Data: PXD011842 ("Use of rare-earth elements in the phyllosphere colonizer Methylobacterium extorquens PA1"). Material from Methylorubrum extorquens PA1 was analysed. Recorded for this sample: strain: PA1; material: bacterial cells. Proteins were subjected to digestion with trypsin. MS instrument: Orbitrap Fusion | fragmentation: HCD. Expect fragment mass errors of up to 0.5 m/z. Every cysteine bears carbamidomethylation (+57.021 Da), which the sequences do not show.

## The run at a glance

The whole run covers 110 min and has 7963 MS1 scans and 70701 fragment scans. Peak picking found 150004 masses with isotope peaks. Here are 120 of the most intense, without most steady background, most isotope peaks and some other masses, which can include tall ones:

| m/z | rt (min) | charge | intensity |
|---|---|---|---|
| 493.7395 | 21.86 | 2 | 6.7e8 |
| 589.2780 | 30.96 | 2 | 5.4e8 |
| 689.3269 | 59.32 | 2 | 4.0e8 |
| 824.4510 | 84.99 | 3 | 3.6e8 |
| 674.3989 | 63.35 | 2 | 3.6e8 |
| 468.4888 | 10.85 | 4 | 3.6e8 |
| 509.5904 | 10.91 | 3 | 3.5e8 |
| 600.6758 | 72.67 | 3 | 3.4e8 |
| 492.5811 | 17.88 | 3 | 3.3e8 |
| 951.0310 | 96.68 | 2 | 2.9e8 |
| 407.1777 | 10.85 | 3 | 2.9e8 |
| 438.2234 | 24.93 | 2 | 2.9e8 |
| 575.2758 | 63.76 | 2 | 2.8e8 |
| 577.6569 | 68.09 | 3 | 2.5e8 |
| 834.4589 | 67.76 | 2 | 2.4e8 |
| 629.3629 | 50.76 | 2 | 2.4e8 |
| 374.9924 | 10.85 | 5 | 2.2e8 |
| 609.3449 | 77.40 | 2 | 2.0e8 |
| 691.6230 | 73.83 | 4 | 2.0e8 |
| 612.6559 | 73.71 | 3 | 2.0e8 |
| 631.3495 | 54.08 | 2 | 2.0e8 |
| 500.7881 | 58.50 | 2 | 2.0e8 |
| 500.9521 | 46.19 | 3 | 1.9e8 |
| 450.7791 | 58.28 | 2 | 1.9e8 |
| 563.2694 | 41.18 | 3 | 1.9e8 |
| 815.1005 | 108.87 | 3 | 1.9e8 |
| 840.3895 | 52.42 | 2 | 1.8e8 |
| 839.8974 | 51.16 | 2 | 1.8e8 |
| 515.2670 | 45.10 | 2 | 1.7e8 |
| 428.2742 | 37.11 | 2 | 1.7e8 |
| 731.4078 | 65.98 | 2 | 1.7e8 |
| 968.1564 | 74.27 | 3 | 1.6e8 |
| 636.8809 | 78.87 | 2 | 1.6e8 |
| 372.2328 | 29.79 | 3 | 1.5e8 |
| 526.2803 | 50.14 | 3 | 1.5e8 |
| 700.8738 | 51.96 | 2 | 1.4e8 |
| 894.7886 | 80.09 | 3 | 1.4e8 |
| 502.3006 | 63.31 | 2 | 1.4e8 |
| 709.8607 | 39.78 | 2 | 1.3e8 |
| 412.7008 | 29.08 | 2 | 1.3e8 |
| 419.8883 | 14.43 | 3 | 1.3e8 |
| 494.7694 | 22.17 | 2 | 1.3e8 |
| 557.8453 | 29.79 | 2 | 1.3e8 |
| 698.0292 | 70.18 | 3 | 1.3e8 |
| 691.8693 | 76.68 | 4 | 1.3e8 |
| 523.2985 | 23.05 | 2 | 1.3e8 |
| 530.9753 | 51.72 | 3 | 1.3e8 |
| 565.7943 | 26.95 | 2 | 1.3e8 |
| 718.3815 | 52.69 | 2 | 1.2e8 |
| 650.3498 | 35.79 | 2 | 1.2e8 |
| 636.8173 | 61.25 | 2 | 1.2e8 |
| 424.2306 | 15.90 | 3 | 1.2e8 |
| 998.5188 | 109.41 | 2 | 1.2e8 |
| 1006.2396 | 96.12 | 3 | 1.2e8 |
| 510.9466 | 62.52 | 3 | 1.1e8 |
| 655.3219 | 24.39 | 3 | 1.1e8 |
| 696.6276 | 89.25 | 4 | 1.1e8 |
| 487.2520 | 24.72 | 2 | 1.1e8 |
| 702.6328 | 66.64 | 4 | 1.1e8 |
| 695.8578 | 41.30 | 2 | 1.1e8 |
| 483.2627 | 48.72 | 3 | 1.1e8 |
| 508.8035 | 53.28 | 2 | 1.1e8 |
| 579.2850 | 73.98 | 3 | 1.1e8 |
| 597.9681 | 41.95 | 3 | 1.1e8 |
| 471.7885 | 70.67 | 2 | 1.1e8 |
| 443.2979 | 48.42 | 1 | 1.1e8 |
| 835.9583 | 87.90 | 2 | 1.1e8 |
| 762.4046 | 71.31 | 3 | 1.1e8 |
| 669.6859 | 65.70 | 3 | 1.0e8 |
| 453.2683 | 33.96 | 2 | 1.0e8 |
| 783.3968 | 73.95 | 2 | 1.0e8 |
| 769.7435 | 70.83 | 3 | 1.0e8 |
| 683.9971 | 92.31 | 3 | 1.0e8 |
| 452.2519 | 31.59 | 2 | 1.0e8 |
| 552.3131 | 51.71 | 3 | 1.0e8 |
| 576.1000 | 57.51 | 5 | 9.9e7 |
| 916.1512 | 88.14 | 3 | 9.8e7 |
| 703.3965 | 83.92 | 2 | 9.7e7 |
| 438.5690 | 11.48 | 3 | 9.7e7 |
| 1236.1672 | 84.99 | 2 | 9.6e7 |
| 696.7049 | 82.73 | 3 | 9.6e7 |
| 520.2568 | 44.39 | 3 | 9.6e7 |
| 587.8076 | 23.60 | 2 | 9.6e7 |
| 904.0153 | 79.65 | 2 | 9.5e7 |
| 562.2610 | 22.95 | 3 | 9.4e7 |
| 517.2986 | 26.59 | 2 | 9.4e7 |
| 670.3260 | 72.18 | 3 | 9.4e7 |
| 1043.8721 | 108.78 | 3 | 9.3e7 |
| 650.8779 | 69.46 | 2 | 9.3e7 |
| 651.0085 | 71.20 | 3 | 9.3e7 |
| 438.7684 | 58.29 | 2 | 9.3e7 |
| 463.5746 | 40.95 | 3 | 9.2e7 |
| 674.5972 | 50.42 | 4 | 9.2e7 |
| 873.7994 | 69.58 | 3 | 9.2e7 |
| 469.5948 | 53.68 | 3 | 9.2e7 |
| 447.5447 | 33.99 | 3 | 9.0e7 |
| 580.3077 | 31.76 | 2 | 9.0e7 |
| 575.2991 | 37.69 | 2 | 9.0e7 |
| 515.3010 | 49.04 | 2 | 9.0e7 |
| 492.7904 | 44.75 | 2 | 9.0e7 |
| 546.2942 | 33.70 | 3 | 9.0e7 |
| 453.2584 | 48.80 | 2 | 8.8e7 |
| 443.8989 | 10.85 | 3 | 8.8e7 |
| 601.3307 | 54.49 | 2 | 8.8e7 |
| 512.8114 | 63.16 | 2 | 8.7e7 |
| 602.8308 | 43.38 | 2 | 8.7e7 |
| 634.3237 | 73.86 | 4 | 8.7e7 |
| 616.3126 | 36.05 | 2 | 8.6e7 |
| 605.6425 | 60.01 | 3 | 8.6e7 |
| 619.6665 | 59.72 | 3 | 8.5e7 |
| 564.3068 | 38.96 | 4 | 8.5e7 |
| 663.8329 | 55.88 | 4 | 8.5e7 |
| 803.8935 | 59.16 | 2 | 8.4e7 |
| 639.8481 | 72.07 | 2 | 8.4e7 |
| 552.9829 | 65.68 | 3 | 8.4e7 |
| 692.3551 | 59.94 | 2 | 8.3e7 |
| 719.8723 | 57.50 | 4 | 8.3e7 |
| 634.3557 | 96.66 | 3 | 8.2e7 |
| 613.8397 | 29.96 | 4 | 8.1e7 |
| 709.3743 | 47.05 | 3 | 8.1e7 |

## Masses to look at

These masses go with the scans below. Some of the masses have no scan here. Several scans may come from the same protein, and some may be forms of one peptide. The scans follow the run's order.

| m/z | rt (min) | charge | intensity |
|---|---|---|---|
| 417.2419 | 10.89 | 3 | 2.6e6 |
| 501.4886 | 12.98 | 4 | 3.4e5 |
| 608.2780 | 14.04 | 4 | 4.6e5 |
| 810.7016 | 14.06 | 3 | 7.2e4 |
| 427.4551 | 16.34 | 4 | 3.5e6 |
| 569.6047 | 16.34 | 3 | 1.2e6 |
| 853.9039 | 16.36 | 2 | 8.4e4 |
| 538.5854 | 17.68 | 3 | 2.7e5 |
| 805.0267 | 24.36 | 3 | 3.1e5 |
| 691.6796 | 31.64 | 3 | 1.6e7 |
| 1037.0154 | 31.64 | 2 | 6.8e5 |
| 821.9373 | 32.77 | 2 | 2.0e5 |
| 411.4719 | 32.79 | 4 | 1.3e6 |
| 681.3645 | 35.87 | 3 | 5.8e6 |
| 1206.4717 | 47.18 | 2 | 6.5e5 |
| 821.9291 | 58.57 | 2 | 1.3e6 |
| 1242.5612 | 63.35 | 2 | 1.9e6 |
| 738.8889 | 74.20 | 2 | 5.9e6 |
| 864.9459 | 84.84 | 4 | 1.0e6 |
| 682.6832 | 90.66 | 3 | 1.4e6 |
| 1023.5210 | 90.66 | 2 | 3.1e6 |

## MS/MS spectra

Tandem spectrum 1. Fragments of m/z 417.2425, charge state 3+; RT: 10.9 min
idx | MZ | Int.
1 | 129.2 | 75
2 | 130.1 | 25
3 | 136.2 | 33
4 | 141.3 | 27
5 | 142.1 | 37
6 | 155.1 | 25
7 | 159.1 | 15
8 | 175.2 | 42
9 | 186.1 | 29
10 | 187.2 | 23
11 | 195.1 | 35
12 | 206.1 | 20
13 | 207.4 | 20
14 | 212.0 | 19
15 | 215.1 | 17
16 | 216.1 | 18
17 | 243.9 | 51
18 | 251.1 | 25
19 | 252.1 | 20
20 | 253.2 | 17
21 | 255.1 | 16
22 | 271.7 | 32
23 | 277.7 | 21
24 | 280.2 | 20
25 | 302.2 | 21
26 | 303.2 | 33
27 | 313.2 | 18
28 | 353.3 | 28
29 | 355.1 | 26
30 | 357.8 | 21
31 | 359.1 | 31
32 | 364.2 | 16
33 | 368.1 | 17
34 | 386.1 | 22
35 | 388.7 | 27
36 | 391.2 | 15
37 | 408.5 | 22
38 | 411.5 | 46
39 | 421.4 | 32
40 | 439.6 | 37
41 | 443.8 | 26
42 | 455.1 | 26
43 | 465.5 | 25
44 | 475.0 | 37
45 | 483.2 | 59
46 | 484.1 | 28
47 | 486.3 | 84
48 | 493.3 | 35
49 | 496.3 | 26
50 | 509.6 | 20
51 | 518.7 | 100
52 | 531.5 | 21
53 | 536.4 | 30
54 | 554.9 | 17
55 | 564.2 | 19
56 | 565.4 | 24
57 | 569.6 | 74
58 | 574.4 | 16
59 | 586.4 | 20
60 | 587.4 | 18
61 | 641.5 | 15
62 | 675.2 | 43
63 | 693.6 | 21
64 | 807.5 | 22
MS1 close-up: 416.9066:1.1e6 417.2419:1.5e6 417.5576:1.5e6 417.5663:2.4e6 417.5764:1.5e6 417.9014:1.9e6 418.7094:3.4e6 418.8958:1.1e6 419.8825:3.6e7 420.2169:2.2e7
Annotation:
y1: 175.2
y3(2+): 195.1
y4: 486.3
y4(2+): 243.9
b2(2+): 136.2
b3: 368.1
b4: 496.3
prec-H2O(3+): 411.5
Leading candidate: NRPKGPNPLTR
Match probability: 90%
Other candidates: none in contention

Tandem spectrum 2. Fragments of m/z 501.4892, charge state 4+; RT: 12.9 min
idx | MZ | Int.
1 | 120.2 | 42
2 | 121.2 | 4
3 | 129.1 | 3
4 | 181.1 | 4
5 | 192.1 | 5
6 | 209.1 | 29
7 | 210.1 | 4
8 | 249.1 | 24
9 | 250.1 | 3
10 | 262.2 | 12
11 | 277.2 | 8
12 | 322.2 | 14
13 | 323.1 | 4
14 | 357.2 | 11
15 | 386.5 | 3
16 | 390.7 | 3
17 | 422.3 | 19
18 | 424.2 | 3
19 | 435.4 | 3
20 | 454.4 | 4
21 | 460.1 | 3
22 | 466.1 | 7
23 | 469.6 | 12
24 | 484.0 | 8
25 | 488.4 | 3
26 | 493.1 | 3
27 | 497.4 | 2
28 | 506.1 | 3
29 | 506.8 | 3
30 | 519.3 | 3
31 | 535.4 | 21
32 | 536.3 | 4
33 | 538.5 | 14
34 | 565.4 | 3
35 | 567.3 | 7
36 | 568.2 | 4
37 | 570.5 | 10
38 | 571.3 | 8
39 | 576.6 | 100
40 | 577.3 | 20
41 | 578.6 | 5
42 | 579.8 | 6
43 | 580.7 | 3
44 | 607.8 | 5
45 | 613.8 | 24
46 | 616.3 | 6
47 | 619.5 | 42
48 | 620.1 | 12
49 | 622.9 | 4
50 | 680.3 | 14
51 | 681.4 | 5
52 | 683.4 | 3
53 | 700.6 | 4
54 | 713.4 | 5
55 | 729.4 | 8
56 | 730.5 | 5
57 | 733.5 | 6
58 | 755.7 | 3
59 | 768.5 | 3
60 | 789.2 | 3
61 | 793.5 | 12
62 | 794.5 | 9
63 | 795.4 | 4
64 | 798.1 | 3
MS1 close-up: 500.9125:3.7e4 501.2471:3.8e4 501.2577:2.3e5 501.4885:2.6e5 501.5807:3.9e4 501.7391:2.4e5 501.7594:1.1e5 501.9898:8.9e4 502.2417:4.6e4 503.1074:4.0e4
Annotation:
y2: 262.2
y4: 519.3
y7(2+): 422.3
y9(2+): 535.4
y9(3+): 357.2
y15(3+): 576.6
y16(3+): 619.5
b2: 277.2
b11(2+): 616.3
a2: 249.1
y14(3+) or b14(3+): 538.5
F immonium: 120.2
Leading candidate: FENGRNESPEAPRQESR
Match probability: 95%
Other candidates: none in contention

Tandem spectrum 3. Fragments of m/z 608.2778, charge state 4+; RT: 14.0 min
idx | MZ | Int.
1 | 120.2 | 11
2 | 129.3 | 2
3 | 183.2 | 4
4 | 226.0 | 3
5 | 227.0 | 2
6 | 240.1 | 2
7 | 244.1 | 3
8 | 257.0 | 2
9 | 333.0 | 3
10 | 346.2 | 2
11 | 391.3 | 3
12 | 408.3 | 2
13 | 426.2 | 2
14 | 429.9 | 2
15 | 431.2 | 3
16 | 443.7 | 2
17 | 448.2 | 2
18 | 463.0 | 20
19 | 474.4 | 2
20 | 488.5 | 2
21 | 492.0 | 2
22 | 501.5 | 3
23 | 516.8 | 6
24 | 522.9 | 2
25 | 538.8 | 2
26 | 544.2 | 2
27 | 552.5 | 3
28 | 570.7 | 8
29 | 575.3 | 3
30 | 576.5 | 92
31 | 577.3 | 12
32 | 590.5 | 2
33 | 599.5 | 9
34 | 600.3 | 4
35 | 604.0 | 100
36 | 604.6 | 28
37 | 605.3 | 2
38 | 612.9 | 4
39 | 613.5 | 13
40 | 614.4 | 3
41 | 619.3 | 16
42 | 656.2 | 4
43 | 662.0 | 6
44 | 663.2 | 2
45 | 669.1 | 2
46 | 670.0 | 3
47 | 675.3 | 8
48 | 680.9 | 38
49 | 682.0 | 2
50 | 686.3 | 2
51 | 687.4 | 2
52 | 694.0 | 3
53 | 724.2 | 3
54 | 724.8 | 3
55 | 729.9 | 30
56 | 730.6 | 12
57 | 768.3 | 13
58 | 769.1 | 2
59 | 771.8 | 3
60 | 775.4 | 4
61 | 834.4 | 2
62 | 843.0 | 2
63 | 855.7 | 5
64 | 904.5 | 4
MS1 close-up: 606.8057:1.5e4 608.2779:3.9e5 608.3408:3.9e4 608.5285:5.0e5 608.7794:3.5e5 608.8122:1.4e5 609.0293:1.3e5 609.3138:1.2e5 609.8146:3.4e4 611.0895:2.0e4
Annotation:
y12(3+): 463.0
y15(3+): 576.5
y16(3+): 619.3
y18(3+): 680.9
y19(3+): 729.9
y20(3+): 768.3
b2: 244.1
b3: 391.3
b2-H2O: 226.0
b4-NH3: 431.2
b6-NH3: 687.4
prec-H2O(4+): 604.0
F immonium: 120.2
Leading candidate: QDFGQQPQDGRENQGRDNQGR
Match probability: 99%
Other candidates: none in contention

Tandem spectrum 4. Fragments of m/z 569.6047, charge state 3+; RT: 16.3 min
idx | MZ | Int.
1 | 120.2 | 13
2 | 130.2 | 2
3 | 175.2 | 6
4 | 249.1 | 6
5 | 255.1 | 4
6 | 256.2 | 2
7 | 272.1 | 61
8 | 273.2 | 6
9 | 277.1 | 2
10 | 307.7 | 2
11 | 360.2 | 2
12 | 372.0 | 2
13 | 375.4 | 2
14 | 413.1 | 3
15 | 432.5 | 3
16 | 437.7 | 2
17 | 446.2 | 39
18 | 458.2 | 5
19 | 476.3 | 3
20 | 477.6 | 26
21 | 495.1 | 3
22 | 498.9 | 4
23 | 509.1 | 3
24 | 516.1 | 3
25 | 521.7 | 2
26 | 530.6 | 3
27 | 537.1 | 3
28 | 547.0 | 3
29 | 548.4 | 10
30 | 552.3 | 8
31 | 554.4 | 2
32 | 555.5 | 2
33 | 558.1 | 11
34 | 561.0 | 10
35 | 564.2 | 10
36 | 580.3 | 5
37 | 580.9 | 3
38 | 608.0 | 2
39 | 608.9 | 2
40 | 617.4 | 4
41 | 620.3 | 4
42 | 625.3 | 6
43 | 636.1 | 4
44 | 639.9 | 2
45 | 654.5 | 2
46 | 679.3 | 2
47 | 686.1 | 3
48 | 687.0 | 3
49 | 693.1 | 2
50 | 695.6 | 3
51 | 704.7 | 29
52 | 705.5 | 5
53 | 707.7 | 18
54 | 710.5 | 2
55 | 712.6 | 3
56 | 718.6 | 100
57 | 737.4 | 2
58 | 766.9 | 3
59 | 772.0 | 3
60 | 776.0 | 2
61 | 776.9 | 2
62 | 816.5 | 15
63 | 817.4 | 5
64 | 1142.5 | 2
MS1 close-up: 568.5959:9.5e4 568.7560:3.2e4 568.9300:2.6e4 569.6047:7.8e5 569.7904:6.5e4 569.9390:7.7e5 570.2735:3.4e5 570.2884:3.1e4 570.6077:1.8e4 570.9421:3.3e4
Annotation:
y1: 175.2
y2: 272.1
y4: 458.2
y7(2+): 446.2
y9(2+): 552.3
y12(3+): 477.6
b2: 277.1
b7: 816.5
b10(2+): 625.3
b12(2+): 718.6
b13(2+): 766.9
y2-NH3: 255.1
y12-NH3(2+): 707.7
a2: 249.1
F immonium: 120.2
b7 M+1: 817.4
Leading candidate: FEGNRPDYNRGEPR
Match probability: 99%
Other candidates: none in contention

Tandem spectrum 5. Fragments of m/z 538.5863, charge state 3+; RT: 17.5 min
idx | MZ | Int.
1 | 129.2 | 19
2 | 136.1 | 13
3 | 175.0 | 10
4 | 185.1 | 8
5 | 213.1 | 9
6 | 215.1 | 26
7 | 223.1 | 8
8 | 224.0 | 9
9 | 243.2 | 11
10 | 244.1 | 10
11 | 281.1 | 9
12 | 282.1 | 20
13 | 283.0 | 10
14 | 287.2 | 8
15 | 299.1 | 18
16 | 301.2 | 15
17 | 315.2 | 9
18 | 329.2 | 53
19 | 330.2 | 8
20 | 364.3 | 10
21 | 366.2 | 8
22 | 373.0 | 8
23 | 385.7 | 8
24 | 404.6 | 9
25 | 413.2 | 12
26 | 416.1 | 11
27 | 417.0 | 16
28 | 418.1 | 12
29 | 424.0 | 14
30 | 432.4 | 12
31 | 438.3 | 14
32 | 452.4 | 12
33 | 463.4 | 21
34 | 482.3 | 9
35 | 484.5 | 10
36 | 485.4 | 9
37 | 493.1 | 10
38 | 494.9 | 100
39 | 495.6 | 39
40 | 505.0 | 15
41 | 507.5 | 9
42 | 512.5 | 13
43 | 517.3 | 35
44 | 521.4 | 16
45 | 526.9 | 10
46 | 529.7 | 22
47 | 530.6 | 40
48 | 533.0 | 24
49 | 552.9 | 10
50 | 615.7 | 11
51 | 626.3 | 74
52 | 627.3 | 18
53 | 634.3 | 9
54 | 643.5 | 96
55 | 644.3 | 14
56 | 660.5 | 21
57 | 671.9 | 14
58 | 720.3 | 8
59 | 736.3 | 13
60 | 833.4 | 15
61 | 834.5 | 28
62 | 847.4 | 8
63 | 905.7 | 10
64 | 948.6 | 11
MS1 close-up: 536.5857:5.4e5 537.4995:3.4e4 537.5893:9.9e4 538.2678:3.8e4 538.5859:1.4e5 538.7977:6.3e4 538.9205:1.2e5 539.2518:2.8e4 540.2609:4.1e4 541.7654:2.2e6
Annotation:
y1: 175.0
y3: 329.2
y7(2+): 413.2
y8(2+): 494.9
b5: 626.3
b10(2+): 643.5
b11(2+): 671.9
b12(2+): 720.3
b3-NH3: 366.2
Y immonium: 136.1
b5 M+1: 627.3
Leading candidate: [Gln->pyro-Glu]-QDRQDYPRQDGPR
Match probability: 85%
Other candidates: none in contention

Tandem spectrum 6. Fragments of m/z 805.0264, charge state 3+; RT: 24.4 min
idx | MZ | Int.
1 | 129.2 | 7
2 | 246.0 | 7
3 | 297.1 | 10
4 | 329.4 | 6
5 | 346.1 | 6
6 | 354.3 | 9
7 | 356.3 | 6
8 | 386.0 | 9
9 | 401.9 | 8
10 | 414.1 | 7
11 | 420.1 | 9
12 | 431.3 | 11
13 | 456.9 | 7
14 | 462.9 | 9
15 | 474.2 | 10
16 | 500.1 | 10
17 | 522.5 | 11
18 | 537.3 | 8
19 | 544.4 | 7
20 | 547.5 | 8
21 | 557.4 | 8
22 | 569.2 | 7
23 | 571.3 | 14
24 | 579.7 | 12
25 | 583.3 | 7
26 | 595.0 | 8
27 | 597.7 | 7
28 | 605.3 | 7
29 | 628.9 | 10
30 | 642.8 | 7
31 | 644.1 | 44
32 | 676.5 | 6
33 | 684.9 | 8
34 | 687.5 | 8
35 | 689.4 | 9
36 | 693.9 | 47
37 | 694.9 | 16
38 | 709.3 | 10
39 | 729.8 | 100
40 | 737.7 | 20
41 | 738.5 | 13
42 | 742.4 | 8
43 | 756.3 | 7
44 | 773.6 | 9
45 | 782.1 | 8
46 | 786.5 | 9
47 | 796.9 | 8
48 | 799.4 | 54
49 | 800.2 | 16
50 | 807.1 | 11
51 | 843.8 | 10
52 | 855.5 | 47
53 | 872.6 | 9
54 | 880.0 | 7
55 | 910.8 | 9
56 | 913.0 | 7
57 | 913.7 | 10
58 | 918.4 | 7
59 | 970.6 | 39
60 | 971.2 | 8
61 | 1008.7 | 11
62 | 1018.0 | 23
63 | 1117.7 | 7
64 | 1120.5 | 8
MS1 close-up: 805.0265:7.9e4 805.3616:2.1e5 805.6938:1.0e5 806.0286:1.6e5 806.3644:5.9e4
Annotation:
y4: 474.2
y7(2+): 401.9
y12(2+): 693.9
y19(3+): 729.8
b4: 431.3
b6: 687.5
b16(2+): 913.0
b17(2+): 970.6
y5-H2O: 571.3
b4-NH3: 414.1
a3: 346.1
a7: 756.3
prec-H2O(3+): 799.4
Leading candidate: [Gln->pyro-Glu]-QDFGQQPQDGRENQGRDNQGR
Match probability: 90%
Other candidates: none in contention

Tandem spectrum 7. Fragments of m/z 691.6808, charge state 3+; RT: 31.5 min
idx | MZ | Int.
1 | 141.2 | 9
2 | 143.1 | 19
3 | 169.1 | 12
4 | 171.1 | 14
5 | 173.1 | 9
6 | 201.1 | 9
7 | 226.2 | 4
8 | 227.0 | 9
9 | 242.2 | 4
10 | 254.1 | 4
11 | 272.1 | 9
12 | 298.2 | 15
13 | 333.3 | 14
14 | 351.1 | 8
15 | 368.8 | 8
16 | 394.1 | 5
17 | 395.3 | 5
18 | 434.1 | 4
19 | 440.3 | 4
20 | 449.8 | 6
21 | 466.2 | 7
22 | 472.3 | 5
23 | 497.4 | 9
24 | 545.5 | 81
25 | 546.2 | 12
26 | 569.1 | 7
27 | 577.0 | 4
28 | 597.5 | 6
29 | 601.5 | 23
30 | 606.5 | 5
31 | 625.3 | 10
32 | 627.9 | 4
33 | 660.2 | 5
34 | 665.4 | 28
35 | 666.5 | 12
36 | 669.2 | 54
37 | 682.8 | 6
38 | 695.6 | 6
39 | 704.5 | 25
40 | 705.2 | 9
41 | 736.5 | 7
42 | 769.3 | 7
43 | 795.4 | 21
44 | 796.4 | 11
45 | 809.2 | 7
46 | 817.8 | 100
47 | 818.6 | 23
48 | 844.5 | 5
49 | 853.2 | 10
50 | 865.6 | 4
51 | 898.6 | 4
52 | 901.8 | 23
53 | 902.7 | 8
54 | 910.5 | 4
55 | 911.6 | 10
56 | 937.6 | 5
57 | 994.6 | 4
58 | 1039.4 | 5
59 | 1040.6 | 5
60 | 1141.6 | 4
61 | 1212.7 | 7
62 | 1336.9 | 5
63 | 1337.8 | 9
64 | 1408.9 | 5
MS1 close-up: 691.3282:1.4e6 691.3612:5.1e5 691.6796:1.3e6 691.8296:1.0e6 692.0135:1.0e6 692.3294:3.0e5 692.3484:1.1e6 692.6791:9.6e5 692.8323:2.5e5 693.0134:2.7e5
Annotation:
y4: 497.4
y6: 665.4
y6(2+): 333.3
y7: 736.5
y7(2+): 368.8
y8: 865.6
y9: 994.6
y11(2+): 577.0
y13: 1336.9
y14(2+): 704.5
y16(2+): 817.8
y16(3+): 545.5
y17(2+): 853.2
y18(3+): 601.5
y19(3+): 625.3
b2: 201.1
b5: 440.3
b15(2+): 705.2
a2: 173.1
b3 or y2: 272.1
y13(2+) or b14(2+): 669.2
y18(2+) or b19(2+): 901.8
y6 M+1: 666.5
Leading candidate: EAAPAPEAPSSAEEAPAPKPR
Match probability: 99%
Other candidates: none in contention

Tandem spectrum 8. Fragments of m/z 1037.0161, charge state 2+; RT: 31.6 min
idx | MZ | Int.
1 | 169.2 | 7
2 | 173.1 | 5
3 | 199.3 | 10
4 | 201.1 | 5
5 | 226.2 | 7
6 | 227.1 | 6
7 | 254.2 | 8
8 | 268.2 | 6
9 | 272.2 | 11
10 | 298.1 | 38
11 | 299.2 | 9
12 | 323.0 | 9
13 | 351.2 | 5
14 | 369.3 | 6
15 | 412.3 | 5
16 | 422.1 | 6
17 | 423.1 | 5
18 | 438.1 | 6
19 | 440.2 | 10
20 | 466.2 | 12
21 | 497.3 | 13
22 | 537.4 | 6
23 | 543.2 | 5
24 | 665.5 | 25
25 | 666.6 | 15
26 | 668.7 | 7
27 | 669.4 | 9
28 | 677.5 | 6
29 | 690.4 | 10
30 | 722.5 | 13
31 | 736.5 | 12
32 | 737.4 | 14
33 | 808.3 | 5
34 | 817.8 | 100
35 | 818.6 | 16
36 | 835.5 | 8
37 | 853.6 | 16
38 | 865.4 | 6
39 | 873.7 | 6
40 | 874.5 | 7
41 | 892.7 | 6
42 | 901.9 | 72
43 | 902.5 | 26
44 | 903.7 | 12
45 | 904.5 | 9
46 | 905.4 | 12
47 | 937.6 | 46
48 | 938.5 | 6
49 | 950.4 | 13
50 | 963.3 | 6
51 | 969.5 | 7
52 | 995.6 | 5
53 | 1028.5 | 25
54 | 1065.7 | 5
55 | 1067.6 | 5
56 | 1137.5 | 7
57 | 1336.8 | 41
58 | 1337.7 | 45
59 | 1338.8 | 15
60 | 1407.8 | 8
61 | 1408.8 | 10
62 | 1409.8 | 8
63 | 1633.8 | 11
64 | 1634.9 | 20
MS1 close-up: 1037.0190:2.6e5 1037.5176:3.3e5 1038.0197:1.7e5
Same neutral mass as scan 7, in a different charge state and at about the same time. The peaks in common include scan 7's b2, b5, y4, y6, y7, y8, y13 and y16(2+).
Annotation:
y4: 497.3
y6: 665.5
y7: 736.5
y8: 865.4
y10: 1065.7
y13: 1336.8
y14: 1407.8
y16: 1633.8
y16(2+): 817.8
b2: 201.1
b4: 369.3
b5: 440.2
b6: 537.4
b8: 737.4
b14: 1337.7
b15: 1408.8
b4-H2O: 351.2
b5-H2O: 422.1
a2: 173.1
a5: 412.3
b3-H2O or y2-H2O: 254.2
b3 or y2: 272.2
y18(2+) or b19(2+): 901.9
b14 M+1: 1338.8
b15 M+1: 1409.8
Leading candidate: EAAPAPEAPSSAEEAPAPKPR
Match probability: 99%
Other candidates: none in contention

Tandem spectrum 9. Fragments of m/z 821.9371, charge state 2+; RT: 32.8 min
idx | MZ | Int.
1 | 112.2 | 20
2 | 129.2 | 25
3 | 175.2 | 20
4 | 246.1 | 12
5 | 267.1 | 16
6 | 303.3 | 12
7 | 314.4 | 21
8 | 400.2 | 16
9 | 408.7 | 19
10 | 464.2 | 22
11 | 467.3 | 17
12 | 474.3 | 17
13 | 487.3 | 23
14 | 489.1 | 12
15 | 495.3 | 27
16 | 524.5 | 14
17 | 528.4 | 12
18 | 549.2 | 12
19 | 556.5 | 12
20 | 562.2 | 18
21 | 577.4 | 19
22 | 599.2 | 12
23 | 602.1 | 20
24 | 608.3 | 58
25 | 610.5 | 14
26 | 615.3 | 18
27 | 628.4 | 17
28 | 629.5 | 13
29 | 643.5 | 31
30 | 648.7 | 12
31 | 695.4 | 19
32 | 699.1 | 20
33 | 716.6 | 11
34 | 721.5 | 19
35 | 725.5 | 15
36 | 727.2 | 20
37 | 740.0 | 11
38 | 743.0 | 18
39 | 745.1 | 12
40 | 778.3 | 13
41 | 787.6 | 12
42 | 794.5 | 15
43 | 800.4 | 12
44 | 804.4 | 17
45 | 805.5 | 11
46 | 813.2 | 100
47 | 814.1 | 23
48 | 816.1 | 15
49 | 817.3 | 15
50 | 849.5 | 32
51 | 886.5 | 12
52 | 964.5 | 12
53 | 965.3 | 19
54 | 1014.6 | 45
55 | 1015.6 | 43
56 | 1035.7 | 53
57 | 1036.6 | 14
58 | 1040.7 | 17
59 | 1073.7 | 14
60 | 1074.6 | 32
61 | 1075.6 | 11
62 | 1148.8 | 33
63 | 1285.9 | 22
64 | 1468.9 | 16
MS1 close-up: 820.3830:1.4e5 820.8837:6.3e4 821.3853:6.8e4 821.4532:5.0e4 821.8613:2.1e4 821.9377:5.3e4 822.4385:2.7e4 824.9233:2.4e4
Annotation:
y1: 175.2
y2: 246.1
y4: 487.3
y6: 721.5
y7: 849.5
y8: 964.5
y9: 1035.7
y10: 1148.8
y11: 1285.9
y11(2+): 643.5
y13(2+): 743.0
b5: 495.3
b6: 608.3
b8: 794.5
b14: 1468.9
a5: 467.3
prec-H2O(2+): 813.2
y9 M+1: 1036.6
Leading candidate: GTAQHIADKYAQLAR
Match probability: 99%
Other candidates: none in contention

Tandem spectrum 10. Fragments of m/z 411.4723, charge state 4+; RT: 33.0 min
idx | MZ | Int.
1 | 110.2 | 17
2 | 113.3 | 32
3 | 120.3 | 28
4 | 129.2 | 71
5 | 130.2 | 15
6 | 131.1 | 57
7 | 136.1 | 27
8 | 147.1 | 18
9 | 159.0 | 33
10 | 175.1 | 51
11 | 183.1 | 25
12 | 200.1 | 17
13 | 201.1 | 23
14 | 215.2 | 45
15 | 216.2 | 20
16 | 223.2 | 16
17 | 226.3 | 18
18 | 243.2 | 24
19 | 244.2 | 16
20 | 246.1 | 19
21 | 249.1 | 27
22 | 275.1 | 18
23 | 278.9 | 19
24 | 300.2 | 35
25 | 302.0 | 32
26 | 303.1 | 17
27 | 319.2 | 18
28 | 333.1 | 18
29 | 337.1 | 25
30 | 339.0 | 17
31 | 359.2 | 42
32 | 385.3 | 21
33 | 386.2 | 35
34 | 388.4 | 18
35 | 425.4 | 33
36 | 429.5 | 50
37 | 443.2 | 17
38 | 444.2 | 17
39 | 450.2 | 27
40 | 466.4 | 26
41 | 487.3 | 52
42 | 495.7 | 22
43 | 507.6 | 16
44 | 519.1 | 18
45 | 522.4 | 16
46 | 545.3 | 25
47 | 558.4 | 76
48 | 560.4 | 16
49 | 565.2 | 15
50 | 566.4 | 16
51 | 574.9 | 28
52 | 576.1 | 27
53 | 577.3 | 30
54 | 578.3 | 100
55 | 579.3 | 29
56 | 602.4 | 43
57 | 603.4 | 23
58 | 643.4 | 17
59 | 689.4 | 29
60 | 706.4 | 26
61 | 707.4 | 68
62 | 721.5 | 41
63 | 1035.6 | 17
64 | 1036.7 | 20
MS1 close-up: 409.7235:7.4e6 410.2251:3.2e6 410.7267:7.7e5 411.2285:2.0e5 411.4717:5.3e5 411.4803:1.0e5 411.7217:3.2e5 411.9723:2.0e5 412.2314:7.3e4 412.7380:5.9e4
The same neutral mass as scan 9, at another charge and at about the same time. The peaks in common include that scan's y1, y2, y4, y6 and y9.
Annotation:
y1: 175.1
y2: 246.1
y3: 359.2
y4: 487.3
y5: 558.4
y6: 721.5
y7(2+): 425.4
y9: 1035.6
y10(2+): 574.9
y11(3+): 429.5
y12(2+): 707.4
b2: 159.0
a2: 131.1
H immonium: 110.2
Y immonium: 136.1
Leading candidate: GTAQHIADKYAQLAR
Match probability: 99%
Other candidates: none in contention

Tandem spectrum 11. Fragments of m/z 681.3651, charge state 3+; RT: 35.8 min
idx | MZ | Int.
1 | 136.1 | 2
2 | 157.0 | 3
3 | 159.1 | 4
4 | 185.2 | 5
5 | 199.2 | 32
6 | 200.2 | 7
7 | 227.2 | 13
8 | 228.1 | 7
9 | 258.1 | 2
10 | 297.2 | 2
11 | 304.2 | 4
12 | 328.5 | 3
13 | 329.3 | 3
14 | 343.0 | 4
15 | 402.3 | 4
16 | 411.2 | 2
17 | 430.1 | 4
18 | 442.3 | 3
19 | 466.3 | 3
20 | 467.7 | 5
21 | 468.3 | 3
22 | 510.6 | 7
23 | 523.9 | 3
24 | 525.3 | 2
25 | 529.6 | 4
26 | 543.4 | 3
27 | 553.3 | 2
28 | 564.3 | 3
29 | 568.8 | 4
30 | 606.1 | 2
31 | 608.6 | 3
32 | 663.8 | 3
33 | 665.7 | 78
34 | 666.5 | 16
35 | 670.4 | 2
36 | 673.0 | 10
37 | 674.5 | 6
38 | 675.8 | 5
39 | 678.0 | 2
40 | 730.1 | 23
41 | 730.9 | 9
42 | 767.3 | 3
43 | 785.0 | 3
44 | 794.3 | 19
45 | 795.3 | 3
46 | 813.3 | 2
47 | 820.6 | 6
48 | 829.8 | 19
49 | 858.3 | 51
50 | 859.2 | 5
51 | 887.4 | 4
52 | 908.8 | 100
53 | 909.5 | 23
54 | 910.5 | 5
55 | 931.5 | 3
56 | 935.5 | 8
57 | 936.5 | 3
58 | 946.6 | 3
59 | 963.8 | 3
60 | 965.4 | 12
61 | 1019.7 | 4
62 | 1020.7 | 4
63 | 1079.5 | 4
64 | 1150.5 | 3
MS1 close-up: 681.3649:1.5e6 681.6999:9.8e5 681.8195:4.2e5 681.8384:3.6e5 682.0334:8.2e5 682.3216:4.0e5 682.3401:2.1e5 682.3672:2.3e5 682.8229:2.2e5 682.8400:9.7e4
Annotation:
y4: 466.3
y9: 1019.7
y12(2+): 665.7
y13(2+): 730.1
y15(2+): 829.8
y16(2+): 858.3
y17(2+): 908.8
y18(2+): 965.4
b2: 227.2
b13(2+): 674.5
a2: 199.2
y7 or y14(2+): 794.3
Y immonium: 136.1
Leading candidate: IITGAQEPGRPQVTQGYAR
Match probability: 99%
Other candidates: none in contention

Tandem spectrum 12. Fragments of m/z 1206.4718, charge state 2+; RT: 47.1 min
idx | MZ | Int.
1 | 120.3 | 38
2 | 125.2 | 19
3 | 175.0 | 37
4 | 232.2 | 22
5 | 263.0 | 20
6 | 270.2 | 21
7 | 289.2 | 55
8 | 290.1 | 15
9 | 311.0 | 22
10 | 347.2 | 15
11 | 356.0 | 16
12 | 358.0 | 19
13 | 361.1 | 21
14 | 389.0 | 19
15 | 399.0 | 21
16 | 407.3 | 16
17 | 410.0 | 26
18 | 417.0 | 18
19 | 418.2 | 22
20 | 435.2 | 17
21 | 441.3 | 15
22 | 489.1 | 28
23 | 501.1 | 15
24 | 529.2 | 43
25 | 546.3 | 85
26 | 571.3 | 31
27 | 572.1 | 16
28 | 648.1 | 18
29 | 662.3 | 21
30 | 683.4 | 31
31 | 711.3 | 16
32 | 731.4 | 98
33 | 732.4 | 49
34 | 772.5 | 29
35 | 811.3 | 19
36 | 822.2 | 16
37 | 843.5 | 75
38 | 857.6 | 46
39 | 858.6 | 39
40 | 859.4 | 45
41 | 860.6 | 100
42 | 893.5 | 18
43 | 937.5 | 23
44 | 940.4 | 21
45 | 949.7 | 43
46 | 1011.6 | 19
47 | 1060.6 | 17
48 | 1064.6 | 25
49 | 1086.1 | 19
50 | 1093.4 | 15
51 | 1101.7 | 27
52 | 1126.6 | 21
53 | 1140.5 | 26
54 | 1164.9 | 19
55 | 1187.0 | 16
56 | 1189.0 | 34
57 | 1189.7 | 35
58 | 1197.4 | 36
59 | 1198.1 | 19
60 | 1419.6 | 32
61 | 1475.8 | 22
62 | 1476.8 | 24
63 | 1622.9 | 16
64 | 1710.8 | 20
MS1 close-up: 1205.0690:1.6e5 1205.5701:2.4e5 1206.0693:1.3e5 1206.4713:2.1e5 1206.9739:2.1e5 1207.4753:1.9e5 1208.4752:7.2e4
Annotation:
y1: 175.0
y2: 232.2
y3: 289.2
y5: 489.1
y6: 546.3
y8: 731.4
y9: 859.4
y15: 1475.8
b4: 435.2
b8: 937.5
y10-H2O: 940.4
b4-H2O: 417.0
b6-NH3: 662.3
y4 or b4-NH3: 418.2
prec-H2O(2+): 1197.4
F immonium: 120.3
y8 M+1: 732.4
y15 M+1: 1476.8
Leading candidate: N[Deamidated]GFDEDEEGDDETVQGQGAEGGR
Match probability: 80%
Other candidates: NGFDEDEEGDDETVQGQ[Deamidated]GAEGGR (prob. 10%); NGFDEDEEGDDETVQ[Deamidated]GQGAEGGR (prob. 5%)

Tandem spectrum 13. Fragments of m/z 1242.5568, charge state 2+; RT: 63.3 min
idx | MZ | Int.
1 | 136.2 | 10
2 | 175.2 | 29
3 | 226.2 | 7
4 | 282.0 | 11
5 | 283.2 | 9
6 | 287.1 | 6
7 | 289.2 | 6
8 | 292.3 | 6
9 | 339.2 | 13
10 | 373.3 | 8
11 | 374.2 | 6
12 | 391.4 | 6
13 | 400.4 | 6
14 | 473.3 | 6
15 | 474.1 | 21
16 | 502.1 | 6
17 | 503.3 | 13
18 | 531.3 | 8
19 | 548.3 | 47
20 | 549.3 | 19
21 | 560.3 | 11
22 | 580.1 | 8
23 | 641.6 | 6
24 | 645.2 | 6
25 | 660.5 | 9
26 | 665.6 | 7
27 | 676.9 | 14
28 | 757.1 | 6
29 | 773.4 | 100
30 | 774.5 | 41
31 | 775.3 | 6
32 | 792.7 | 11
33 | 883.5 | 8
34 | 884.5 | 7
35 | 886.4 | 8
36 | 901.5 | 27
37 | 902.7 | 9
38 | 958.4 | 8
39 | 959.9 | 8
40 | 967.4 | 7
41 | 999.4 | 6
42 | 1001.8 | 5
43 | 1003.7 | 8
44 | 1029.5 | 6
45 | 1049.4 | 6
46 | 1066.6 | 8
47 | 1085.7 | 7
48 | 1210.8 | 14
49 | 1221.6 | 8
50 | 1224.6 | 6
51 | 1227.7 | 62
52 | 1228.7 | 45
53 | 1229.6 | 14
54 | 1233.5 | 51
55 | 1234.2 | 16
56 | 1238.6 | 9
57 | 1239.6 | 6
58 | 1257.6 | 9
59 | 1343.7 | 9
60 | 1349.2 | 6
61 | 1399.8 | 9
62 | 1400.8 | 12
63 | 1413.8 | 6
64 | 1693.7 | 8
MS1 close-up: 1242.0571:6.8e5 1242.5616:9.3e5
Annotation:
y1: 175.2
y4: 548.3
y6: 773.4
y7: 901.5
y8: 1029.5
y10: 1227.7
y12: 1399.8
b8: 792.7
y2-NH3: 287.1
y4-NH3: 531.3
y7-H2O: 883.5
b3-NH3: 282.0
b4-NH3: 339.2
b5-NH3: 502.1
b7-NH3: 660.5
b10-H2O: 1066.6
b12-H2O: 1238.6
b16-NH3: 1693.7
prec-H2O(2+): 1233.5
Y immonium: 136.2
y4 M+1: 549.3
y6 M+1: 774.5
y7 M+1: 902.7
y10 M+1: 1228.7
Leading candidate: QGLGYGTDEYGDPTQQPQPFER selected as M+1
Match probability: 45%
Other candidates: Q[Deamidated]GLGYGTDEYGDPTQQPQPFER (prob. 20%); QGLGYGTDEYGDPTQ[Deamidated]QPQPFER (prob. 10%)

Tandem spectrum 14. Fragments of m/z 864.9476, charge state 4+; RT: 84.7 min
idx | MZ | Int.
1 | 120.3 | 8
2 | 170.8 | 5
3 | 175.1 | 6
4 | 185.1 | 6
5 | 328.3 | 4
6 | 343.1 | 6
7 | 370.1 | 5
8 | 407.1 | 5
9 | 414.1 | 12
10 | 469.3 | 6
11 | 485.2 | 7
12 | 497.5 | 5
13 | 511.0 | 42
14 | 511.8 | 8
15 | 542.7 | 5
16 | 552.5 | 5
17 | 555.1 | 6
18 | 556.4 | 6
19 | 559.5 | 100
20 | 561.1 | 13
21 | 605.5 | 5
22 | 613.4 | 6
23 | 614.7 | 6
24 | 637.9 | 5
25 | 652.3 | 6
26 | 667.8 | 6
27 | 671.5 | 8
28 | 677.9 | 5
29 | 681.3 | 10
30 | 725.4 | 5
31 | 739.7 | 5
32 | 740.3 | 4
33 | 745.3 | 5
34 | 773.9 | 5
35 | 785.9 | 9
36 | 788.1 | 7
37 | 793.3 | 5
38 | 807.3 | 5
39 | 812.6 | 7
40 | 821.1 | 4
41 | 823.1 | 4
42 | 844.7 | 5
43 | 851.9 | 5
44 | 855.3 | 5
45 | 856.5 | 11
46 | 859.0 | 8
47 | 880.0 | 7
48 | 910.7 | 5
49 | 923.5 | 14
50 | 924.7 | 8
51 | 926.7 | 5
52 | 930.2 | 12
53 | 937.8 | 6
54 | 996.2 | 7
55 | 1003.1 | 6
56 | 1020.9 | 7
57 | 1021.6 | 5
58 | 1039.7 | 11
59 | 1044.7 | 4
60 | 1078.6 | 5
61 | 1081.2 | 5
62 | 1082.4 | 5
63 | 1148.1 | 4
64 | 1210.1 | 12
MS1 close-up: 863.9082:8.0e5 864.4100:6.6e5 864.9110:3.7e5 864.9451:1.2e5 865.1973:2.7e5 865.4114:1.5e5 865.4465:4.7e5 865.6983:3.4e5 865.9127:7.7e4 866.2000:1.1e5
Annotation:
y1: 175.1
y9: 923.5
y10(2+): 511.0
y11(2+): 559.5
y18(2+): 930.2
b6: 485.2
b7: 556.4
b8: 671.5
b10: 855.3
b12: 1039.7
y3-NH3: 328.3
b12-H2O: 1021.6
b5 or y8(2+): 414.1
y23(2+) or b25-H2O(2+): 1210.1
F immonium: 120.3
y9 M+1: 924.7
Leading candidate: AAAAEAADPSALPAFLMTATRNPTPPPSPEAPVAR
Match probability: 90%
Other candidates: none in contention

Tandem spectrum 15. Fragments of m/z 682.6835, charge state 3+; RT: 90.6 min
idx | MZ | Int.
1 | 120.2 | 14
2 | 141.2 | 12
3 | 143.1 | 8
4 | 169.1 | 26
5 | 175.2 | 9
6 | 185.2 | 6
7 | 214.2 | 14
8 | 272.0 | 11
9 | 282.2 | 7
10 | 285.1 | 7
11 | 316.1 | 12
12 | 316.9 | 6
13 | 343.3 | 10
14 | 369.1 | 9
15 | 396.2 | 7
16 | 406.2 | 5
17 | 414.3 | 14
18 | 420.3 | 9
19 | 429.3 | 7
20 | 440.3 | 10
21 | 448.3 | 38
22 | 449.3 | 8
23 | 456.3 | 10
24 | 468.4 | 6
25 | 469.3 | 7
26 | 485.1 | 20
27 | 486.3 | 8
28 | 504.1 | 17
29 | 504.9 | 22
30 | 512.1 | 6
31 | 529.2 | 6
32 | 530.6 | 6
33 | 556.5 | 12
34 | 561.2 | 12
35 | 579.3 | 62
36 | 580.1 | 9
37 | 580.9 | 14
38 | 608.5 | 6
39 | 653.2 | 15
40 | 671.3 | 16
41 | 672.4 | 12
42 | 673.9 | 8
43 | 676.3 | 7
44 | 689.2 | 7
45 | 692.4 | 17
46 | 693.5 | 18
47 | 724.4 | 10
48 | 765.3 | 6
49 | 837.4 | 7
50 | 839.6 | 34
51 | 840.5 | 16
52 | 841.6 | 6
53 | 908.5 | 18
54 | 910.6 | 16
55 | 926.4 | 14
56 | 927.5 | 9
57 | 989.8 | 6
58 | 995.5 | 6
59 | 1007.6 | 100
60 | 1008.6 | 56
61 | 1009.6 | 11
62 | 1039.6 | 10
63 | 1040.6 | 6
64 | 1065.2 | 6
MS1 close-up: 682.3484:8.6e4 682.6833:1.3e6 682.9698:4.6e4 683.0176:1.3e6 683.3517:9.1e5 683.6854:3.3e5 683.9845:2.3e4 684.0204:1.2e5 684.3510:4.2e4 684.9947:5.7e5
Compared with scan 14, the neutral mass is about 1410.73 Da lighter. Shared peaks include scan 14's b7, b8, b12 and y1.
Annotation:
y1: 175.2
y4: 448.3
y5: 579.3
y6: 692.4
y7: 839.6
y7(2+): 420.3
y8: 910.6
y9: 1007.6
b2: 143.1
b3: 214.2
b4: 285.1
b5: 414.3
b7: 556.5
b8: 671.3
b11: 926.4
b12: 1039.6
b5-H2O: 396.2
b10-H2O: 837.4
F immonium: 120.2
y4 M+1: 449.3
y5 M+1: 580.1
y7 M+1: 840.5
b11 M+1: 927.5
y9 M+1: 1008.6
b12 M+1: 1040.6
Leading candidate: AAAAEAADPSALPAFLMTATR
Match probability: 99%
Other candidates: none in contention

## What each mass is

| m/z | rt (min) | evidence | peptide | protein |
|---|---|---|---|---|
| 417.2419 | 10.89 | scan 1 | NRPKGPNPLTR | DUF4167 domain-containing protein (A0AAX3WKI0) |
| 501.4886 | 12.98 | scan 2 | FENGRNESPEAPRQESR | DUF4167 domain-containing protein (A0AAX3WKI0) |
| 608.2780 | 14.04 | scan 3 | QDFGQQPQDGRENQGRDNQGR | DUF4167 domain-containing protein (A0AAX3WKI0) |
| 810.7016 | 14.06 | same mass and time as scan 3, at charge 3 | QDFGQQPQDGRENQGRDNQGR | DUF4167 domain-containing protein (A0AAX3WKI0) |
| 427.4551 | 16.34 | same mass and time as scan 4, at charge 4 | FEGNRPDYNRGEPR | DUF4167 domain-containing protein (A0AAX3WKI0) |
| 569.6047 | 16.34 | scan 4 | FEGNRPDYNRGEPR | DUF4167 domain-containing protein (A0AAX3WKI0) |
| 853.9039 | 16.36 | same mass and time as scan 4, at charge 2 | FEGNRPDYNRGEPR | DUF4167 domain-containing protein (A0AAX3WKI0) |
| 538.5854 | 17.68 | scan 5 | [Gln->pyro-Glu]-QDRQDYPRQDGPR | DUF4167 domain-containing protein (A0AAX3WKI0) |
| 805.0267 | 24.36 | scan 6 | [Gln->pyro-Glu]-QDFGQQPQDGRENQGRDNQGR | DUF4167 domain-containing protein (A0AAX3WKI0) |
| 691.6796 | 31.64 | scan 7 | EAAPAPEAPSSAEEAPAPKPR | DUF4167 domain-containing protein (A0AAX3WKI0) |
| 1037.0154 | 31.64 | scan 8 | EAAPAPEAPSSAEEAPAPKPR | DUF4167 domain-containing protein (A0AAX3WKI0) |
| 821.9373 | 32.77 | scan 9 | GTAQHIADKYAQLAR | DUF4167 domain-containing protein (A0AAX3WKI0) |
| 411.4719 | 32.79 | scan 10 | GTAQHIADKYAQLAR | DUF4167 domain-containing protein (A0AAX3WKI0) |
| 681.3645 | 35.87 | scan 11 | IITGAQEPGRPQVTQGYAR | DUF4167 domain-containing protein (A0AAX3WKI0) |
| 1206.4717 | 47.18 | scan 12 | N[Deamidated]GFDEDEEGDDETVQGQGAEGGR (site uncertain) | DUF4167 domain-containing protein (A0AAX3WKI0) |
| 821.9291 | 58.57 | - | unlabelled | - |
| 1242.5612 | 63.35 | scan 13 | QGLGYGTDEYGDPTQQPQPFER selected as M+1 (only a guess) | DUF4167 domain-containing protein (A0AAX3WKI0), if the peptide is right |
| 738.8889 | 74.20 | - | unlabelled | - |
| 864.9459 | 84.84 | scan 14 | AAAAEAADPSALPAFLMTATRNPTPPPSPEAPVAR | DUF4167 domain-containing protein (A0AAX3WKI0) |
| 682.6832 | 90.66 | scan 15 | AAAAEAADPSALPAFLMTATR | DUF4167 domain-containing protein (A0AAX3WKI0) |
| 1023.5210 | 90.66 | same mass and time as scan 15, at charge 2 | AAAAEAADPSALPAFLMTATR | DUF4167 domain-containing protein (A0AAX3WKI0) |

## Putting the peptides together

- Scans 1, 2, 3, 4, 5, 6, 7, 8, 9, 10, 11, 12, 14 and 15: 11 peptides of DUF4167 domain-containing protein (KEC54_04780, A0AAX3WKI0, Methylorubrum extorquens). These scans cover residues 5-15, 28-42, 66-107, 167-180, 206-218, 231-251, 275-291, 338-372 and 379-399 of its 424 residues. Scan 13 may belong here too.